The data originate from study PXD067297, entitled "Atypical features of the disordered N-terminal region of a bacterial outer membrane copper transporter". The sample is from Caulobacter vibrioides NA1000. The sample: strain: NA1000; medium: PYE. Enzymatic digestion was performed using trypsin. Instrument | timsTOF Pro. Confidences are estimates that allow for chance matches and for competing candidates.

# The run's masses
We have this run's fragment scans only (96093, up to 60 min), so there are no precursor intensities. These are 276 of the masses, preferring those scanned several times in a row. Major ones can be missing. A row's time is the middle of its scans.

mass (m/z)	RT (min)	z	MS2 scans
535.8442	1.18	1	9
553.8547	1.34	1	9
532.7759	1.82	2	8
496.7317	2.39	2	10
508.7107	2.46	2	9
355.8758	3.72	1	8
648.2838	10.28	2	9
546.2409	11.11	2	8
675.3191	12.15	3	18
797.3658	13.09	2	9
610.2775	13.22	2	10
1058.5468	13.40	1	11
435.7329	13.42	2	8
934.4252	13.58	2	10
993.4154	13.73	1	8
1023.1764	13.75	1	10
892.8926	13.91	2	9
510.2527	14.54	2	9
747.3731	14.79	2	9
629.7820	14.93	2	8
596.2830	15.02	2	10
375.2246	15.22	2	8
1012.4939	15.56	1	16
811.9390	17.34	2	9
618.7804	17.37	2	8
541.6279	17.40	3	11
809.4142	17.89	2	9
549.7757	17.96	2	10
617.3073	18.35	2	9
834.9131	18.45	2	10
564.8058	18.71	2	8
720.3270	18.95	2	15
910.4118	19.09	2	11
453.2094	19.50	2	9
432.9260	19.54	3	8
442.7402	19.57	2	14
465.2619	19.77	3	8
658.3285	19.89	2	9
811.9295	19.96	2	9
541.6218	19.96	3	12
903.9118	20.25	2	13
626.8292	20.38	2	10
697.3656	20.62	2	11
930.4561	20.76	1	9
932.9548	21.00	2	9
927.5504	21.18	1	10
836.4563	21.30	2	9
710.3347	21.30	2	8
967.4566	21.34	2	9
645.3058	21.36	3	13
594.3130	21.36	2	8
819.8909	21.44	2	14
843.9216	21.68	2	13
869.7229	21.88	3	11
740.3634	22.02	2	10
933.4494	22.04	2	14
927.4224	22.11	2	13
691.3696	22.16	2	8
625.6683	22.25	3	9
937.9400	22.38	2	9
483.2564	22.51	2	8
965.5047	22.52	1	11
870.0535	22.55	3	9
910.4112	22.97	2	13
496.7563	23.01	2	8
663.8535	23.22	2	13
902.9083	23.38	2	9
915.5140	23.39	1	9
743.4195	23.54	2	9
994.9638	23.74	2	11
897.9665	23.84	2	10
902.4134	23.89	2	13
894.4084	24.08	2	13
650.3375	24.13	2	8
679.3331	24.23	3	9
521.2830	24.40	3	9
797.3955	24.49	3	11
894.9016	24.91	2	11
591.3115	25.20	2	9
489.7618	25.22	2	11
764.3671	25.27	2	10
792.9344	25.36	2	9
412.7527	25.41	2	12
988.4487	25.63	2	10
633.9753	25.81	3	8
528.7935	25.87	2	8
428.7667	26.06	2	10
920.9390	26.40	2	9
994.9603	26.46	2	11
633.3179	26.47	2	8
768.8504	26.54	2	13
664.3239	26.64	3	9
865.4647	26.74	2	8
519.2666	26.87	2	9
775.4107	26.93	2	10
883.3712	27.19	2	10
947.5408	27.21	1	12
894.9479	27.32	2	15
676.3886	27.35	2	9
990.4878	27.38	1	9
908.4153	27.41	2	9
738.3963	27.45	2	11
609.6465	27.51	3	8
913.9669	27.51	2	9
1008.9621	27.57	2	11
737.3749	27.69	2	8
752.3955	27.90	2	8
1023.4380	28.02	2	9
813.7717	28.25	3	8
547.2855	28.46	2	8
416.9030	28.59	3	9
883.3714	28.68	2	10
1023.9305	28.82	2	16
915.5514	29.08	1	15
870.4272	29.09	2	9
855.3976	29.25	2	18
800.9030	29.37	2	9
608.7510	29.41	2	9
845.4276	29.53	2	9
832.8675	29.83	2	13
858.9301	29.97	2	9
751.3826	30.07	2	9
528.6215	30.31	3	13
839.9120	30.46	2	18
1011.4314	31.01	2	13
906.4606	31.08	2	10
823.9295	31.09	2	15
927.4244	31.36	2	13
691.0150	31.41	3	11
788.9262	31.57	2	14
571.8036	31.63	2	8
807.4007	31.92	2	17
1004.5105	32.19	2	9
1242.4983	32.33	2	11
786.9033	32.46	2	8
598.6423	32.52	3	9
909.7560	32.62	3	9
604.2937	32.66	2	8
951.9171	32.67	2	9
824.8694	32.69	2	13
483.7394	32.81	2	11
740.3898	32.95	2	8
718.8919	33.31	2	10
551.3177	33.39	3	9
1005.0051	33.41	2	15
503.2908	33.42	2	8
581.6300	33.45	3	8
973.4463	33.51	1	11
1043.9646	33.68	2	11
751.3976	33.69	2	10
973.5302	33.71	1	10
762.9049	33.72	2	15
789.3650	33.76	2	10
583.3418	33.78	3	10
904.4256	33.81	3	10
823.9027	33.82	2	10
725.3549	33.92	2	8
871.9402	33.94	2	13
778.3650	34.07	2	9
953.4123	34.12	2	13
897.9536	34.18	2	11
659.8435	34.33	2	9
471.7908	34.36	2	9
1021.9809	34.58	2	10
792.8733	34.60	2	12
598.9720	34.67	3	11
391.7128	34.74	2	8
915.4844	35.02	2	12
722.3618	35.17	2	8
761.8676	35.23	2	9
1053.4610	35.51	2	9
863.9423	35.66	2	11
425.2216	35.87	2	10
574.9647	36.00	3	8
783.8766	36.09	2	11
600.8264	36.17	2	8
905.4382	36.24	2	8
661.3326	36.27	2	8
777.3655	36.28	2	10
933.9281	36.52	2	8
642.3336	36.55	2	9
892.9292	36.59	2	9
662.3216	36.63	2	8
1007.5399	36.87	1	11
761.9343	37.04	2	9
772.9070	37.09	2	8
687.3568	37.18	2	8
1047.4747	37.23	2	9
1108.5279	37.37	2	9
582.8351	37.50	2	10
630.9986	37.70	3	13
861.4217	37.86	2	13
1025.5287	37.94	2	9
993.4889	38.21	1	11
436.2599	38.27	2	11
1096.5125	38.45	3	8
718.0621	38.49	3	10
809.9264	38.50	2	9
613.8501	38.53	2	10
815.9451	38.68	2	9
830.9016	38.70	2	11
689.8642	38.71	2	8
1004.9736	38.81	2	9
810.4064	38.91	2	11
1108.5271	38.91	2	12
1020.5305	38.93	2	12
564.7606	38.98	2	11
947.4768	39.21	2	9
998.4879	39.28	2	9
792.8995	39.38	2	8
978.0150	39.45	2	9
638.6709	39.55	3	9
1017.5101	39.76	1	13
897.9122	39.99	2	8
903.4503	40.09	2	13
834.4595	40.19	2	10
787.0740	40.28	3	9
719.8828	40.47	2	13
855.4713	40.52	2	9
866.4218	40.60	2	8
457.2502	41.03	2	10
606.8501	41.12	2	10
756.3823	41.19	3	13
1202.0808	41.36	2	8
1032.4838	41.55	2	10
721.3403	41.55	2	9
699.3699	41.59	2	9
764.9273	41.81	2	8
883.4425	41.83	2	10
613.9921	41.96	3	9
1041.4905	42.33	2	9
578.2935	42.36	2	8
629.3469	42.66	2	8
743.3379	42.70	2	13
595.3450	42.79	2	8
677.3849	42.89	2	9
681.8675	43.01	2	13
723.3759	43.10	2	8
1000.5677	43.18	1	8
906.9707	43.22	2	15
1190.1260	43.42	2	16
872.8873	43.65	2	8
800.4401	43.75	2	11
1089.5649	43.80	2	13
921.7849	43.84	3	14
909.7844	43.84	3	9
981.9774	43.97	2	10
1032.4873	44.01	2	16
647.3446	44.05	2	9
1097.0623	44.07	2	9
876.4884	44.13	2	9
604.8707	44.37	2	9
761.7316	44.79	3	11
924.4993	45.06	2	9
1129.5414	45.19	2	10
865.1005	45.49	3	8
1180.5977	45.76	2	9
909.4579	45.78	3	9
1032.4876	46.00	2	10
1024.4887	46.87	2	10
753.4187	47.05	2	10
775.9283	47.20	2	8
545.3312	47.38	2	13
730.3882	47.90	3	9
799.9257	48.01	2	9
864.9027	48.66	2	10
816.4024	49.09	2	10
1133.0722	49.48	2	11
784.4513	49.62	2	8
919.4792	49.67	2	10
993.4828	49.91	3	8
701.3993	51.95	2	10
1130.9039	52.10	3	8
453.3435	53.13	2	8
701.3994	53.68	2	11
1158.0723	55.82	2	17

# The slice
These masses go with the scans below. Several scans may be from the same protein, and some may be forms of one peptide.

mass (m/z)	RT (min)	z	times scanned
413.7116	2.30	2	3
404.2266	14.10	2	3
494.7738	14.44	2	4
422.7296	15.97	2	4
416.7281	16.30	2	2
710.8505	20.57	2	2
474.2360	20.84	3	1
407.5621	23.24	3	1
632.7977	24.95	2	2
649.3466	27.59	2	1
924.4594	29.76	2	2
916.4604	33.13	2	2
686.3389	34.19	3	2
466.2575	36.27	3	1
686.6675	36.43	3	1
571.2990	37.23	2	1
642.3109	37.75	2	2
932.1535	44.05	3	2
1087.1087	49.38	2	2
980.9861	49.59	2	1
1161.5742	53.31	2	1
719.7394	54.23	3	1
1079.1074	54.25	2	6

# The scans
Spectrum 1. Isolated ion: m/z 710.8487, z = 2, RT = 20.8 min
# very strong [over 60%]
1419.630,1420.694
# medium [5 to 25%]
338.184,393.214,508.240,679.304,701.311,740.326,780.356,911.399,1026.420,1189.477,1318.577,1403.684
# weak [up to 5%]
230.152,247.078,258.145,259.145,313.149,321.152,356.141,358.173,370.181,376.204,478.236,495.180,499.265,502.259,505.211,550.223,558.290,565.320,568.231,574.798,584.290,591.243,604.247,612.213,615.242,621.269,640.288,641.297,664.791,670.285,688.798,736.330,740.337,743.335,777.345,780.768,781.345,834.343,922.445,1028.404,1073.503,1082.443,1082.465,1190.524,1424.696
Candidates: no peptide assigned
Several fragments fit a peptide of similar m/z: TKYDMTPEDYR, charge 2, m/z 709.82; its peaks: b(2) 230.152, y(2) 338.184, b(3) 393.214, b(4) 508.240, y(5) 679.304, b(6) 740.326, y(6) 780.356, y(8) 1026.420, y(9) 1189.477

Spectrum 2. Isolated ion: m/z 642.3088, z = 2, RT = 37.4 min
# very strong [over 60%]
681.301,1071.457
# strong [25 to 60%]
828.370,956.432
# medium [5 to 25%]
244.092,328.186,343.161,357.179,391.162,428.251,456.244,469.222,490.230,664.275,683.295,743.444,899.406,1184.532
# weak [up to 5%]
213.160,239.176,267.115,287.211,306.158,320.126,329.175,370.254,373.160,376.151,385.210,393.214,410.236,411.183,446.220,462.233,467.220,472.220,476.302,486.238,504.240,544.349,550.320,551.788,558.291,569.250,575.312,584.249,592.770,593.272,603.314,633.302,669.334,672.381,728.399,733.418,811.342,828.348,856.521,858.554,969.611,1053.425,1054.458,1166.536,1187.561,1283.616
Candidates:
1. VIDGAFPDYMR 99%
Peak assignments:
213.160 b(2)
244.092 int(DGA)
306.158 y(2)
328.186 b(3)
357.179 int(IDGA)
376.151 int(PDY)
385.210 b(4)
391.162 int(DGAF)
428.251 a(5)
456.244 b(5)
469.222 y(3)
584.249 y(4)
592.770 y(10)^2
593.272 y(10)^2 isotope
603.314 b(6)
633.302 p-H2O^2
664.275 y(5)-NH3
681.301 y(5)
811.342 y(6)-NH3
828.370 y(6)
899.406 y(7)
956.432 y(8)
1071.457 y(9)
1166.536 y(10)-H2O
1184.532 y(10)
1283.616 p

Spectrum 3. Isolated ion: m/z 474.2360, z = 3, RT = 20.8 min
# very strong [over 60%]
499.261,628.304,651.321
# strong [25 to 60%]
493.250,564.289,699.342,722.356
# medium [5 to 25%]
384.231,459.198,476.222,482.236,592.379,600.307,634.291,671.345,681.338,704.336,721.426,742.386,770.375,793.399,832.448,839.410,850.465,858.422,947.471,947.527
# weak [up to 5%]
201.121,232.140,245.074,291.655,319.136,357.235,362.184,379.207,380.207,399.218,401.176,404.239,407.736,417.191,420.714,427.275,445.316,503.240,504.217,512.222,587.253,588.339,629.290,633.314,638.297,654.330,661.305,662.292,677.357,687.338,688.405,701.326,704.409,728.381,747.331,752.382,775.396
Candidates:
1. RGGLDEAASANGFR 99%
Peak assignments:
362.184 y(3)-NH3
379.207 y(3)
384.231 b(4)
476.222 y(4)-NH3
482.236 b(5)-NH3
493.250 y(4)
499.261 b(5)
564.289 y(5)
600.307 a(6)
628.304 b(6)
633.314 y(6)-H2O
634.291 y(6)-NH3
651.321 y(6)
671.345 a(7)
681.338 b(7)-H2O
699.342 b(7)
704.336 y(7)-H2O
722.356 y(7)
742.386 a(8)
770.375 b(8)
793.399 y(8)
839.410 b(9)-H2O

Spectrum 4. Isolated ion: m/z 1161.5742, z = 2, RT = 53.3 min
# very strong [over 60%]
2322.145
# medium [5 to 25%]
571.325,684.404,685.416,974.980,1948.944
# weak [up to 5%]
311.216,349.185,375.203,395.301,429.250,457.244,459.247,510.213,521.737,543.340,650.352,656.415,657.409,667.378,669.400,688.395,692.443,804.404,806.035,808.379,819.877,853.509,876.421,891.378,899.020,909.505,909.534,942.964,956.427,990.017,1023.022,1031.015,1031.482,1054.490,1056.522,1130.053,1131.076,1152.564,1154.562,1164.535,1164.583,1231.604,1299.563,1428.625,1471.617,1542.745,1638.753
Candidates:
1. FNLPVLPAGDFPVM[Oxidation]SSDGLSSR 90%
Peak assignments:
349.185 y(3)
375.203 b(3)
571.325 b(5)
656.415 a(6)
667.378 b(6)-NH3
684.404 b(6)
808.379 y(8)
819.877 y(16)^2
876.421 y(17)^2
909.505 b(9)
1031.015 y(20)^2
1054.490 y(10)
1152.564 p-H2O^2
1638.753 y(16)
2322.145 p

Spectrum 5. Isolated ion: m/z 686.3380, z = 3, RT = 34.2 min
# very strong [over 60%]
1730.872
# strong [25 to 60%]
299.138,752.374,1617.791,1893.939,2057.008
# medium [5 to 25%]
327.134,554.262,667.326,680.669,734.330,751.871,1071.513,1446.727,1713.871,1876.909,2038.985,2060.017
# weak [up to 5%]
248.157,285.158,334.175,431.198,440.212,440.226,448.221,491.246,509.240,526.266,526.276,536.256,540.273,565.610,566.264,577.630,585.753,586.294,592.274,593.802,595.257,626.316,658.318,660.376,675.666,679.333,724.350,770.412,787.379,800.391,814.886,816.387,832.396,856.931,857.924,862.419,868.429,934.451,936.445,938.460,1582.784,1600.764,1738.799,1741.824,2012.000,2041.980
Candidates:
1. YYLNGLYVHTVNEGGETK 99%
Peak assignments:
248.157 y(2)
285.158 int(LNG)
299.138 a(2)
327.134 b(2)
334.175 int(GLY)
440.212 b(3)
448.221 int(YLNG)
491.246 y(5)
526.266 a(4)
536.256 y(10)^2
554.262 b(4)
577.630 y(16)^3
658.318 y(12)-H2O^2
667.326 y(12)^2
680.669 p-NH3^3
734.330 y(7)
752.374 y(14)^2
800.391 y(15)-H2O^2
816.387 y(8)-NH3
832.396 b(15)-NH3^2
856.931 y(16)-H2O^2
934.451 y(9)
938.460 y(17)-H2O^2
1071.513 y(10)
1446.727 y(13)
1600.764 y(15)-NH3
1617.791 y(15)
1713.871 y(16)-NH3
1730.872 y(16)
1876.909 y(17)-NH3
1893.939 y(17)
2057.008 p

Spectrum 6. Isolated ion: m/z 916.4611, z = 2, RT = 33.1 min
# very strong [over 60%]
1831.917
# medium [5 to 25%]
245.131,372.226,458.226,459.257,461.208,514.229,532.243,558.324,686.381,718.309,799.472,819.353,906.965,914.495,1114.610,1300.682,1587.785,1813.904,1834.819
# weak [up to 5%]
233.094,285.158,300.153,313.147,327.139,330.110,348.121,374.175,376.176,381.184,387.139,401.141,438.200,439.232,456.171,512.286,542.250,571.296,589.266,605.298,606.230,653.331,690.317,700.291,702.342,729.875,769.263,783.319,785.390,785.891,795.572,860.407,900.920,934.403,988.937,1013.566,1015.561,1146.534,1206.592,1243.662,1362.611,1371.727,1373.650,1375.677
Candidates:
1. LMESAGETVDLQVSPQK 99%
Peak assignments:
245.131 b(2)
330.110 int(MES-H2O)
348.121 int(MES)
372.226 y(3)
374.175 b(3)
459.257 y(4)
461.208 b(4)
514.229 b(5)-H2O
532.243 b(5)
558.324 y(5)
589.266 b(6)
686.381 y(6)
690.317 a(7)
700.291 b(7)-H2O
718.309 b(7)
729.875 y(14)^2
785.390 y(15)-H2O^2
785.891 y(15)-NH3^2
799.472 y(7)
819.353 b(8)
914.495 y(8)
1013.566 y(9)
1114.610 y(10)
1146.534 b(11)
1243.662 y(11)
1300.682 y(12)
1371.727 y(13)
1373.650 b(13)
1587.785 y(15)
1831.917 p

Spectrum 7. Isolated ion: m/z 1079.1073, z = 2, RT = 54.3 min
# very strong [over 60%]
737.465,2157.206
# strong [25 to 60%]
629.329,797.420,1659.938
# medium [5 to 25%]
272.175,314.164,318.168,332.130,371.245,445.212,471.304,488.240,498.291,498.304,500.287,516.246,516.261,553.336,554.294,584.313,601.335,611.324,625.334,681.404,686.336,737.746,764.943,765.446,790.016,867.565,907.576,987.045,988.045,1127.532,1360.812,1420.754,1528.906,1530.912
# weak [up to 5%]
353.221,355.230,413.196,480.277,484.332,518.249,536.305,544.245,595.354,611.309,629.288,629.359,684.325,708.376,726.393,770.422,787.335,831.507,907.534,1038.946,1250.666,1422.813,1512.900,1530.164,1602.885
Candidates:
1. LALAEMPAPEGAVGIPGVIVPR 90%
Peak assignments:
272.175 y(2)
332.130 int(AEM)
371.245 y(3)
445.212 int(LAEM)
480.277 b(5)-H2O
484.332 y(4)
498.291 b(5)
611.324 b(6)-H2O
629.329 b(6)
708.376 b(7)-H2O
726.393 b(7)
737.465 y(7)
764.943 y(16)^2
765.446 y(16)^2 isotope
797.420 b(8)
907.576 y(9)
987.045 y(20)^2
1250.666 b(13)
1360.812 y(14)
1420.754 b(15)
1528.906 y(16)
1659.938 y(17)

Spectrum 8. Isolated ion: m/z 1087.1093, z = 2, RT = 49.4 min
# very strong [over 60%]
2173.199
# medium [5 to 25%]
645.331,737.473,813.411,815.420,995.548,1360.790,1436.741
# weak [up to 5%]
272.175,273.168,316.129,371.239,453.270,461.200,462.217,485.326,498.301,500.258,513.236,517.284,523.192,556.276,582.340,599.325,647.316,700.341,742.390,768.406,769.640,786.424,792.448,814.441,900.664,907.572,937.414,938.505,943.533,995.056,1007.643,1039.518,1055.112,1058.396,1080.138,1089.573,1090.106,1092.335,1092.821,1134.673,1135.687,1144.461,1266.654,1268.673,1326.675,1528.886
Against scan 7, the neutral mass is about 16.00 Da heavier. Shared peaks include that scan's b(5), y(2), y(3), y(7), y(9), y(14) and y(16). Moved by the same mass: that scan's b(6) to 645.331, b(7) to 742.390, b(8) to 813.411, b(13) to 1266.654, b(15) to 1436.741.
Candidates:
1. LALAEM[Oxidation]PAPEGAVGIPGVIVPR 99%
Peak assignments:
272.175 y(2)
371.239 y(3)
498.301 b(5)
645.331 b(6)
737.473 y(7)
742.390 b(7)
813.411 b(8)
907.572 y(9)
938.505 y(19)^2
995.056 y(20)^2
1039.518 b(10)
1055.112 p-CH4SO^2
1266.654 b(13)
1360.790 y(14)
1436.741 b(15)
1528.886 y(16)

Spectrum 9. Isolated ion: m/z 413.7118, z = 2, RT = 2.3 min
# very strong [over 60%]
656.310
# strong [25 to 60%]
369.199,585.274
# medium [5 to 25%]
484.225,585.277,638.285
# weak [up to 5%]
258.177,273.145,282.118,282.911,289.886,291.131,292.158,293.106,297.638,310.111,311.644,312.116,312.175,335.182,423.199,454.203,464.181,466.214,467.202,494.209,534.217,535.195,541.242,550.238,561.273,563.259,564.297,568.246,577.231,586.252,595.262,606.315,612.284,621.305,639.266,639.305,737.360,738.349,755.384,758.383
Candidates:
1. AVATDGHR 99%
Peak assignments:
312.175 y(2)
369.199 y(3)
466.214 y(4)-H2O
467.202 y(4)-NH3
484.225 y(4)
568.246 y(5)-NH3
585.274 y(5)
656.310 y(6)
738.349 y(7)-NH3
755.384 y(7)

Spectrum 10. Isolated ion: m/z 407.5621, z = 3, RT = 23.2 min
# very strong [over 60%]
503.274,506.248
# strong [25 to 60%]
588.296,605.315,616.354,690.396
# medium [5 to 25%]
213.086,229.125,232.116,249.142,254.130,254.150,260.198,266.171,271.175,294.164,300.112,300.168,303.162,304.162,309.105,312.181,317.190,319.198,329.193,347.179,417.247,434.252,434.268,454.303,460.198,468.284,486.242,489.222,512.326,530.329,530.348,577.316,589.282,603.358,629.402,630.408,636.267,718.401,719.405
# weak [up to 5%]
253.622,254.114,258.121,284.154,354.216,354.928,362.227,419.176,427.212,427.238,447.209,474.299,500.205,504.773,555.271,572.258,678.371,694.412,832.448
Candidates:
1. RHPDVLWAAR 98%
Peak assignments:
213.086 int(PD)
253.622 b(4)^2
266.171 a(2)
294.164 b(2)
300.168 y(3)-NH3
303.162 b(5)^2
317.190 y(3)
486.242 y(4)-NH3
489.222 b(4)-NH3
503.274 y(4)
506.248 b(4)
577.316 a(5)
588.296 b(5)-NH3
605.315 b(5)
616.354 y(5)
718.401 b(6)

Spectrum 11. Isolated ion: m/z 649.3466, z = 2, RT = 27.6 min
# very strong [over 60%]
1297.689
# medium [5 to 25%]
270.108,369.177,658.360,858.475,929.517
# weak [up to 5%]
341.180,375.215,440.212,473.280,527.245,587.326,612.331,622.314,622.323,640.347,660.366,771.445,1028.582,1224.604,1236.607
Candidates:
1. PGDVASLANVQAR 99%
Peak assignments:
270.108 b(3)
341.180 a(4)
369.177 b(4)
440.212 b(5)
473.280 y(4)
527.245 b(6)
587.326 y(5)
622.323 b(7)-H2O
640.347 p-H2O^2
658.360 y(6)
771.445 y(7)
858.475 y(8)
929.517 y(9)
1028.582 y(10)
1297.689 p

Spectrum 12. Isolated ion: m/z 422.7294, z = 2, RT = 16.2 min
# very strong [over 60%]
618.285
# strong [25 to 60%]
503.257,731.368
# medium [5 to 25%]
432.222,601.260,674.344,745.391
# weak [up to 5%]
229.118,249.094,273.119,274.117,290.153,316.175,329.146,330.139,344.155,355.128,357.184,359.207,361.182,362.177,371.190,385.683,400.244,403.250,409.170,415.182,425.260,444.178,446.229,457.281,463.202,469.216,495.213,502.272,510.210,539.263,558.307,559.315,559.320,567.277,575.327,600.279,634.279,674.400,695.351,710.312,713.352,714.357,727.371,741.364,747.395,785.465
Candidates:
1. ILDAAADR 99%
Peak assignments:
229.118 int(LD)
273.119 y(2)-NH3
329.146 int(DAAA)
344.155 y(3)-NH3
357.184 y(7)-H2O^2
361.182 y(3)
371.190 int(LDAA)
432.222 y(4)
503.257 y(5)
600.279 y(6)-H2O
601.260 y(6)-NH3
618.285 y(6)
713.352 y(7)-H2O
731.368 y(7)

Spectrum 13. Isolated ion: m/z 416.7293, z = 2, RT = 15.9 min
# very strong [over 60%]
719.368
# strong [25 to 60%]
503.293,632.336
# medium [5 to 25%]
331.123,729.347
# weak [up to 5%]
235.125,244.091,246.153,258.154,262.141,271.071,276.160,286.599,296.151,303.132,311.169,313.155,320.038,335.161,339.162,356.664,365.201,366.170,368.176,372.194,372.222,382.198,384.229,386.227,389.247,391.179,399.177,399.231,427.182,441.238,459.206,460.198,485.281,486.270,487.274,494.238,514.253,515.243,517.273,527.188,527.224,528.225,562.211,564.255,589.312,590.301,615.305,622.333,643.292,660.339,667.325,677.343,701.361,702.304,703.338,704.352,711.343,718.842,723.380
Candidates:
1. LSENLTR 98%
Peak assignments:
244.091 int(EN)
258.154 y(2)-H2O
331.123 int(SEN)
372.222 y(3)-NH3
389.247 y(3)
427.182 b(4)-NH3
485.281 y(4)-H2O
486.270 y(4)-NH3
503.293 y(4)
615.305 y(5)-NH3
632.336 y(5)
701.361 y(6)-H2O
719.368 y(6)

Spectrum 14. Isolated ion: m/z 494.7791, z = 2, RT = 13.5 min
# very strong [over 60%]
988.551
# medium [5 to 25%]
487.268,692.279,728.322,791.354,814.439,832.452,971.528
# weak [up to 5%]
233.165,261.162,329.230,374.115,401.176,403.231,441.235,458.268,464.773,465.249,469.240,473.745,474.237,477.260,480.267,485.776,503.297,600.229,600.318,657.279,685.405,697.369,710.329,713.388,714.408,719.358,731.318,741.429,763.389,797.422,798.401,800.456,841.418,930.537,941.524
Candidates:
1. RLSENLTR 90%
Peak assignments:
329.230 a(3)
469.240 b(4)-NH3
485.776 p-H2O^2
503.297 y(4)
600.318 b(5)
713.388 b(6)
719.358 y(6)
797.422 b(7)-NH3
814.439 b(7)
832.452 y(7)
988.551 p

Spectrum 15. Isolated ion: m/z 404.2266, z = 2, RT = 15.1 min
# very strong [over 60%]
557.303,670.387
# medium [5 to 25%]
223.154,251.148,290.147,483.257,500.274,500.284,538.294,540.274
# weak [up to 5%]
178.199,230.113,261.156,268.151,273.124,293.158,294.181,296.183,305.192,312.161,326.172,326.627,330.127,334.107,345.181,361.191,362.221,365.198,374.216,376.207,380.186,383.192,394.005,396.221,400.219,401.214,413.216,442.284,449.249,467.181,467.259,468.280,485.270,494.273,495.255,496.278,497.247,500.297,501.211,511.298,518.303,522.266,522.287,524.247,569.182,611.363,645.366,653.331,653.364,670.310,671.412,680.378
Candidates:
1. HLGPIDR 98%
Peak assignments:
223.154 a(2)
251.148 b(2)
273.124 y(2)-NH3
290.147 y(2)
326.172 int(PID)
383.192 int(GPID)
483.257 y(4)-NH3
500.284 y(4)
500.297 b(5)-H2O
518.303 b(5)
540.274 y(5)-NH3
557.303 y(5)
653.364 y(6)-NH3
670.387 y(6)

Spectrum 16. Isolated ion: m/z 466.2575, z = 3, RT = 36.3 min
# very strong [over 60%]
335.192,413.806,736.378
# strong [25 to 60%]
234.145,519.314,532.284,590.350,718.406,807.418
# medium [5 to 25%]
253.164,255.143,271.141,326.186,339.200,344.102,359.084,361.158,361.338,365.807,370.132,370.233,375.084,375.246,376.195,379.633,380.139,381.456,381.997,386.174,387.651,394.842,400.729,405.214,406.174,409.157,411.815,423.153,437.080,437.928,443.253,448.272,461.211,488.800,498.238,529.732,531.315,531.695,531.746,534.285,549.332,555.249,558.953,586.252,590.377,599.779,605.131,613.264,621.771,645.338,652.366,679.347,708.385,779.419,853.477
Candidates:
1. VRFEFGAAALTSK 99%
Peak assignments:
234.145 y(2)
271.141 int(GAAA)
335.192 y(3)
375.246 a(3)
448.272 y(4)
519.314 y(5)
532.284 b(4)
590.350 y(6)
679.347 b(5)
708.385 a(6)
718.406 y(8)
736.378 b(6)
779.419 a(7)
807.418 b(7)

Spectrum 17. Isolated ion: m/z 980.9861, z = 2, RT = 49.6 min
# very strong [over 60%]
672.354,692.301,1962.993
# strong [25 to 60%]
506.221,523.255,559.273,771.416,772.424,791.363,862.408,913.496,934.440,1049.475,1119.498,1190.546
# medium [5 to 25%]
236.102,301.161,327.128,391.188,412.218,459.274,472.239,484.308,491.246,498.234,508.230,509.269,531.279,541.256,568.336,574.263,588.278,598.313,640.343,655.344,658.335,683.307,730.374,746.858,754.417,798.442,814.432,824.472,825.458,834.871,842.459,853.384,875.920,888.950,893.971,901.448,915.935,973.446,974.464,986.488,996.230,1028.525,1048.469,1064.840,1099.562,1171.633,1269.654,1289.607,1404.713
Candidates:
1. TGLSAEIVAADAAVWDDTR 99%
Peak assignments:
391.188 y(3)
412.218 b(5)-H2O
506.221 y(4)
531.279 a(6)
541.256 b(6)-H2O
559.273 b(6)
672.354 b(7)
692.301 y(5)
771.416 b(8)
791.363 y(6)
842.459 b(9)
862.408 y(7)
913.496 b(10)
1028.525 b(11)
1048.469 y(9)
1099.562 b(12)
1119.498 y(10)
1190.546 y(11)
1269.654 b(14)
1289.607 y(12)

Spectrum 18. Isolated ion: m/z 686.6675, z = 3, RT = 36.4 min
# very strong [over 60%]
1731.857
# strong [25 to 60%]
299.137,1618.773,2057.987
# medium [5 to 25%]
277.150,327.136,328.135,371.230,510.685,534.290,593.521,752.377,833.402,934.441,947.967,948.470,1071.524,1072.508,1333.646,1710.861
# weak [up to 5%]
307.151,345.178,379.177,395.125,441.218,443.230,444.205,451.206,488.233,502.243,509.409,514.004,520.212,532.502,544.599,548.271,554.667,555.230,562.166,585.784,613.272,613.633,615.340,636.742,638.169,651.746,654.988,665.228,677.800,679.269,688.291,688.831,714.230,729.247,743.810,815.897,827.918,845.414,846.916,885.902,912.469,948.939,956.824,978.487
Compared with scan 5, the neutral mass is about 0.99 Da heavier. Shared peaks include that scan's b(2), y(9), y(10) and y(14)^2. Moved by the same mass: that scan's y(15) to 1618.773, y(16) to 1731.857.
Candidates:
1. YYLN[Deamidated]GLYVHTVNEGGETK 98%
Peak assignments:
299.137 a(2)
327.136 b(2)
585.784 y(11)^2
752.377 y(14)^2
833.402 y(8)
934.441 y(9)
947.967 y(17)^2
1071.524 y(10)
1333.646 y(12)
1618.773 y(15)
1731.857 y(16)
2057.987 p

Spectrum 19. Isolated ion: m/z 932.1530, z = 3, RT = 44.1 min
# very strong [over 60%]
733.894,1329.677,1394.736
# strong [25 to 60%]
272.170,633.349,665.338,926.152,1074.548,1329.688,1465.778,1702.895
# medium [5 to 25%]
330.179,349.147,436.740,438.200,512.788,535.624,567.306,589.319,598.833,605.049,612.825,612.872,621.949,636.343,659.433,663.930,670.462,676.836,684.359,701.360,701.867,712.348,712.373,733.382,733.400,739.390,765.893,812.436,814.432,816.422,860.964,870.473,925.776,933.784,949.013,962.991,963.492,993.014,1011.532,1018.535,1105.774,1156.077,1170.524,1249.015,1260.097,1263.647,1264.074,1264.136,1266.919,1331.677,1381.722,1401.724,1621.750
Candidates:
1. RQDVALEPITAAEAPSAGFPEASLTPR 90%
Peak assignments:
272.170 y(2)
589.319 b(11)-NH3^2
633.349 b(12)^2
665.338 y(13)^2
733.382 b(14)^2
812.436 b(7)
816.422 b(16)-H2O^2
870.473 y(8)
926.152 p-H2O^3
962.991 b(19)^2
963.492 b(19)^2 isotope
1011.532 b(20)^2
1074.548 y(10)
1329.677 y(13)
1394.736 b(13)
1465.778 b(14)
1702.895 b(17)-H2O

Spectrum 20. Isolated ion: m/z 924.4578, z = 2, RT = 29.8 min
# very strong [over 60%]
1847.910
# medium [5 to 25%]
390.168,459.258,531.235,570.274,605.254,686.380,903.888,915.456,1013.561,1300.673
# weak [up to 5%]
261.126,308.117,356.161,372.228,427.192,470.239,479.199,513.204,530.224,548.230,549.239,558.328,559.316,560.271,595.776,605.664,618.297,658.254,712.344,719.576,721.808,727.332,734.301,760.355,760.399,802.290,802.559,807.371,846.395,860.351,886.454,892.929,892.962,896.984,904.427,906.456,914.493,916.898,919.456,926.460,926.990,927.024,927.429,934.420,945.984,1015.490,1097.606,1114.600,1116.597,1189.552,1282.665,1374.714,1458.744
Relative to scan 6, the neutral mass is about 15.99 Da heavier. Shared peaks include that scan's y(3), y(4), y(5), y(6), y(8), y(9), y(10) and y(12). Shifted by that mass: that scan's b(2) to 261.126, b(3) to 390.168, b(5) to 548.230, b(6) to 605.254, b(7) to 734.301.
Candidates:
1. LM[Oxidation]ESAGETVDLQVSPQK 99%
Peak assignments:
261.126 b(2)
372.228 y(3)
390.168 b(3)
459.258 y(4)
530.224 b(5)-H2O
548.230 b(5)
558.328 y(5)
605.254 b(6)
686.380 y(6)
734.301 b(7)
914.493 y(8)
915.456 p-H2O^2
934.420 b(9)
1013.561 y(9)
1114.600 y(10)
1282.665 y(12)-H2O
1300.673 y(12)
1458.744 y(14)
1847.910 p

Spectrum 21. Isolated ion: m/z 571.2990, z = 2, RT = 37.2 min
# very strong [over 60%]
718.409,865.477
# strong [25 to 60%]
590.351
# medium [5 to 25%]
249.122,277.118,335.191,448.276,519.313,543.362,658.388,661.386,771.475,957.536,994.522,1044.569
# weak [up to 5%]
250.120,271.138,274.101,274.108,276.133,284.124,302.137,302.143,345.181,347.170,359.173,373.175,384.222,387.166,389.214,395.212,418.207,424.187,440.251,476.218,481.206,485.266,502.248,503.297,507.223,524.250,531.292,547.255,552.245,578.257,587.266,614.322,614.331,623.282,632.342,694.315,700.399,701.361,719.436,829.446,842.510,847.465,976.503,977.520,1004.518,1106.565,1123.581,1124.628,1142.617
Against scan 16, the neutral mass is about 255.17 Da lighter. The peaks in common include that scan's y(3), y(4), y(5), y(6) and y(8). Shifted by that mass: that scan's b(4) to 277.118 (b(2) here), b(5) to 424.187 (b(3) here), b(6) to 481.206 (b(4) here), b(7) to 552.245 (b(5) here).
Candidates:
1. FEFGAAALTSK 99%
Peak assignments:
249.122 a(2)
271.138 int(GAAA)
276.133 int(FGA)
277.118 b(2)
335.191 y(3)
347.170 int(FGAA)
424.187 b(3)
448.276 y(4)
481.206 b(4)
519.313 y(5)
524.250 a(5)
552.245 b(5)
590.351 y(6)
623.282 b(6)
661.386 y(7)
694.315 b(7)
700.399 y(8)-H2O
718.409 y(8)
847.465 y(9)-H2O
865.477 y(9)
976.503 y(10)-H2O
994.522 y(10)

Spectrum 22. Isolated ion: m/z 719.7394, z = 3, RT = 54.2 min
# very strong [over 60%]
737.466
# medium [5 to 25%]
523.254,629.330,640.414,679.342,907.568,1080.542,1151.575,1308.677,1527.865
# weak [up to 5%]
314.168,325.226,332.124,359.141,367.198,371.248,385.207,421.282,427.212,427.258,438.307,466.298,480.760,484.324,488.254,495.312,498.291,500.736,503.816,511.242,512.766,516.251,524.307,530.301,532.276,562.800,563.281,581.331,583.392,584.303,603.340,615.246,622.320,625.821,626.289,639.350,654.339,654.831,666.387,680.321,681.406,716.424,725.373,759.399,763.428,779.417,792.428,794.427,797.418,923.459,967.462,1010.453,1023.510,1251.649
The same neutral mass as scan 7, in a different charge state and at about the same time. The peaks in common include that scan's b(5), b(6), b(8), y(4), y(7) and y(9).
Candidates:
1. LALAEMPAPEGAVGIPGVIVPR 99%
Peak assignments:
314.168 int(LAE)
332.124 int(AEM)
385.207 int(ALAE)
466.298 int(PGVIV)
484.324 y(4)
495.312 y(10)-NH3^2
498.291 b(5)
503.816 y(10)^2
523.254 int(PAPEGA)
583.392 y(5)
629.330 b(6)
640.414 y(6)
716.424 y(15)^2
737.466 y(7)
779.417 b(8)-H2O
797.418 b(8)
907.568 y(9)
1023.510 b(10)
1080.542 b(11)
1151.575 b(12)

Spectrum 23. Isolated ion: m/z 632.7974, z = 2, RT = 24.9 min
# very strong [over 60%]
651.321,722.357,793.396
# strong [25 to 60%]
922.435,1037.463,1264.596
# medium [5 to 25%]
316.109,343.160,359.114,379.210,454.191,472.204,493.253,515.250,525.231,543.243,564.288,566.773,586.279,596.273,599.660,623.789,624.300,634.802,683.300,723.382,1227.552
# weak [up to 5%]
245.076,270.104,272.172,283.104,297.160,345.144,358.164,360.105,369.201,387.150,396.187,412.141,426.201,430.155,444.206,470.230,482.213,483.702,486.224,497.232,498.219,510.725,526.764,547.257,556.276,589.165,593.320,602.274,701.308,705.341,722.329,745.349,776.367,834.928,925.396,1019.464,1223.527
Against scan 3, this peptide measures about 156.11 Da lighter. The peaks in common include scan 3's y(3), y(4), y(5), y(6), y(7) and y(8). Shifted by that mass: scan 3's b(5) to 343.160 (b(4) here), b(6) to 472.204 (b(5) here), b(7) to 543.243 (b(6) here).
Candidates:
1. GGLDEAASANGFR 99%
Peak assignments:
245.076 int(DE)
343.160 b(4)
379.210 y(3)
387.150 int(DEAA)
444.206 a(5)
454.191 b(5)-H2O
472.204 b(5)
493.253 y(4)
510.725 y(10)-NH3^2
515.250 a(6)
525.231 b(6)-H2O
543.243 b(6)
547.257 y(5)-NH3
564.288 y(5)
566.773 y(11)-H2O^2
596.273 b(7)-H2O
623.789 p-H2O^2
651.321 y(6)
683.300 b(8)-H2O
701.308 b(8)
722.357 y(7)
776.367 y(8)-NH3
793.396 y(8)
922.435 y(9)
925.396 b(11)-H2O
1019.464 y(10)-H2O
1037.463 y(10)
1264.596 p

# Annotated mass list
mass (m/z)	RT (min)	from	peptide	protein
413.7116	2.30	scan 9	AVATDGHR	dnaN
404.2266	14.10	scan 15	HLGPIDR	rsmB
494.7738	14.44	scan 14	RLSENLTR	rsmB
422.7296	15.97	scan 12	ILDAAADR	rsmB
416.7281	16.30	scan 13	LSENLTR	rsmB
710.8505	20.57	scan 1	no label	-
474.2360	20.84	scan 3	RGGLDEAASANGFR	rsmB
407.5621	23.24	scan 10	RHPDVLWAAR	rsmB
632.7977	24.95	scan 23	GGLDEAASANGFR	rsmB
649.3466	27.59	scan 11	PGDVASLANVQAR	rsmB
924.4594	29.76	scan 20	LM[Oxidation]ESAGETVDLQVSPQK	dnaN
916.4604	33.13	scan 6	LMESAGETVDLQVSPQK	dnaN
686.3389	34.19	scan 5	YYLNGLYVHTVNEGGETK	dnaN
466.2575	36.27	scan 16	VRFEFGAAALTSK	dnaN
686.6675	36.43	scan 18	YYLN[Deamidated]GLYVHTVNEGGETK	dnaN
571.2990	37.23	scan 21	FEFGAAALTSK	dnaN
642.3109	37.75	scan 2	VIDGAFPDYMR	dnaN
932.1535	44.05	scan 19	RQDVALEPITAAEAPSAGFPEASLTPR	rsmB
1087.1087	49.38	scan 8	LALAEM[Oxidation]PAPEGAVGIPGVIVPR	dnaN
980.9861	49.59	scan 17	TGLSAEIVAADAAVWDDTR	rsmB
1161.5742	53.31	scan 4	FNLPVLPAGDFPVM[Oxidation]SSDGLSSR	dnaN
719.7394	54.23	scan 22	LALAEMPAPEGAVGIPGVIVPR	dnaN
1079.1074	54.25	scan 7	LALAEMPAPEGAVGIPGVIVPR	dnaN

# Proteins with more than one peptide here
- Scans 2, 4, 5, 6, 7, 8, 9, 16, 18, 20, 21 and 22: 8 peptides of Beta sliding clamp (dnaN, B8GXP6). These scans cover residues 107-128, 154-171, 174-203 and 212-252 of its 372 residues.
- Scans 3, 10, 11, 12, 13, 14, 15, 17, 19 and 23: 10 peptides of 16S rRNA m5C methyltransferase RsmB (rsmB, A0A0H3C582). These scans cover residues 26-39, 59-65, 273-299, 318-348 and 378-404 of its 429 residues.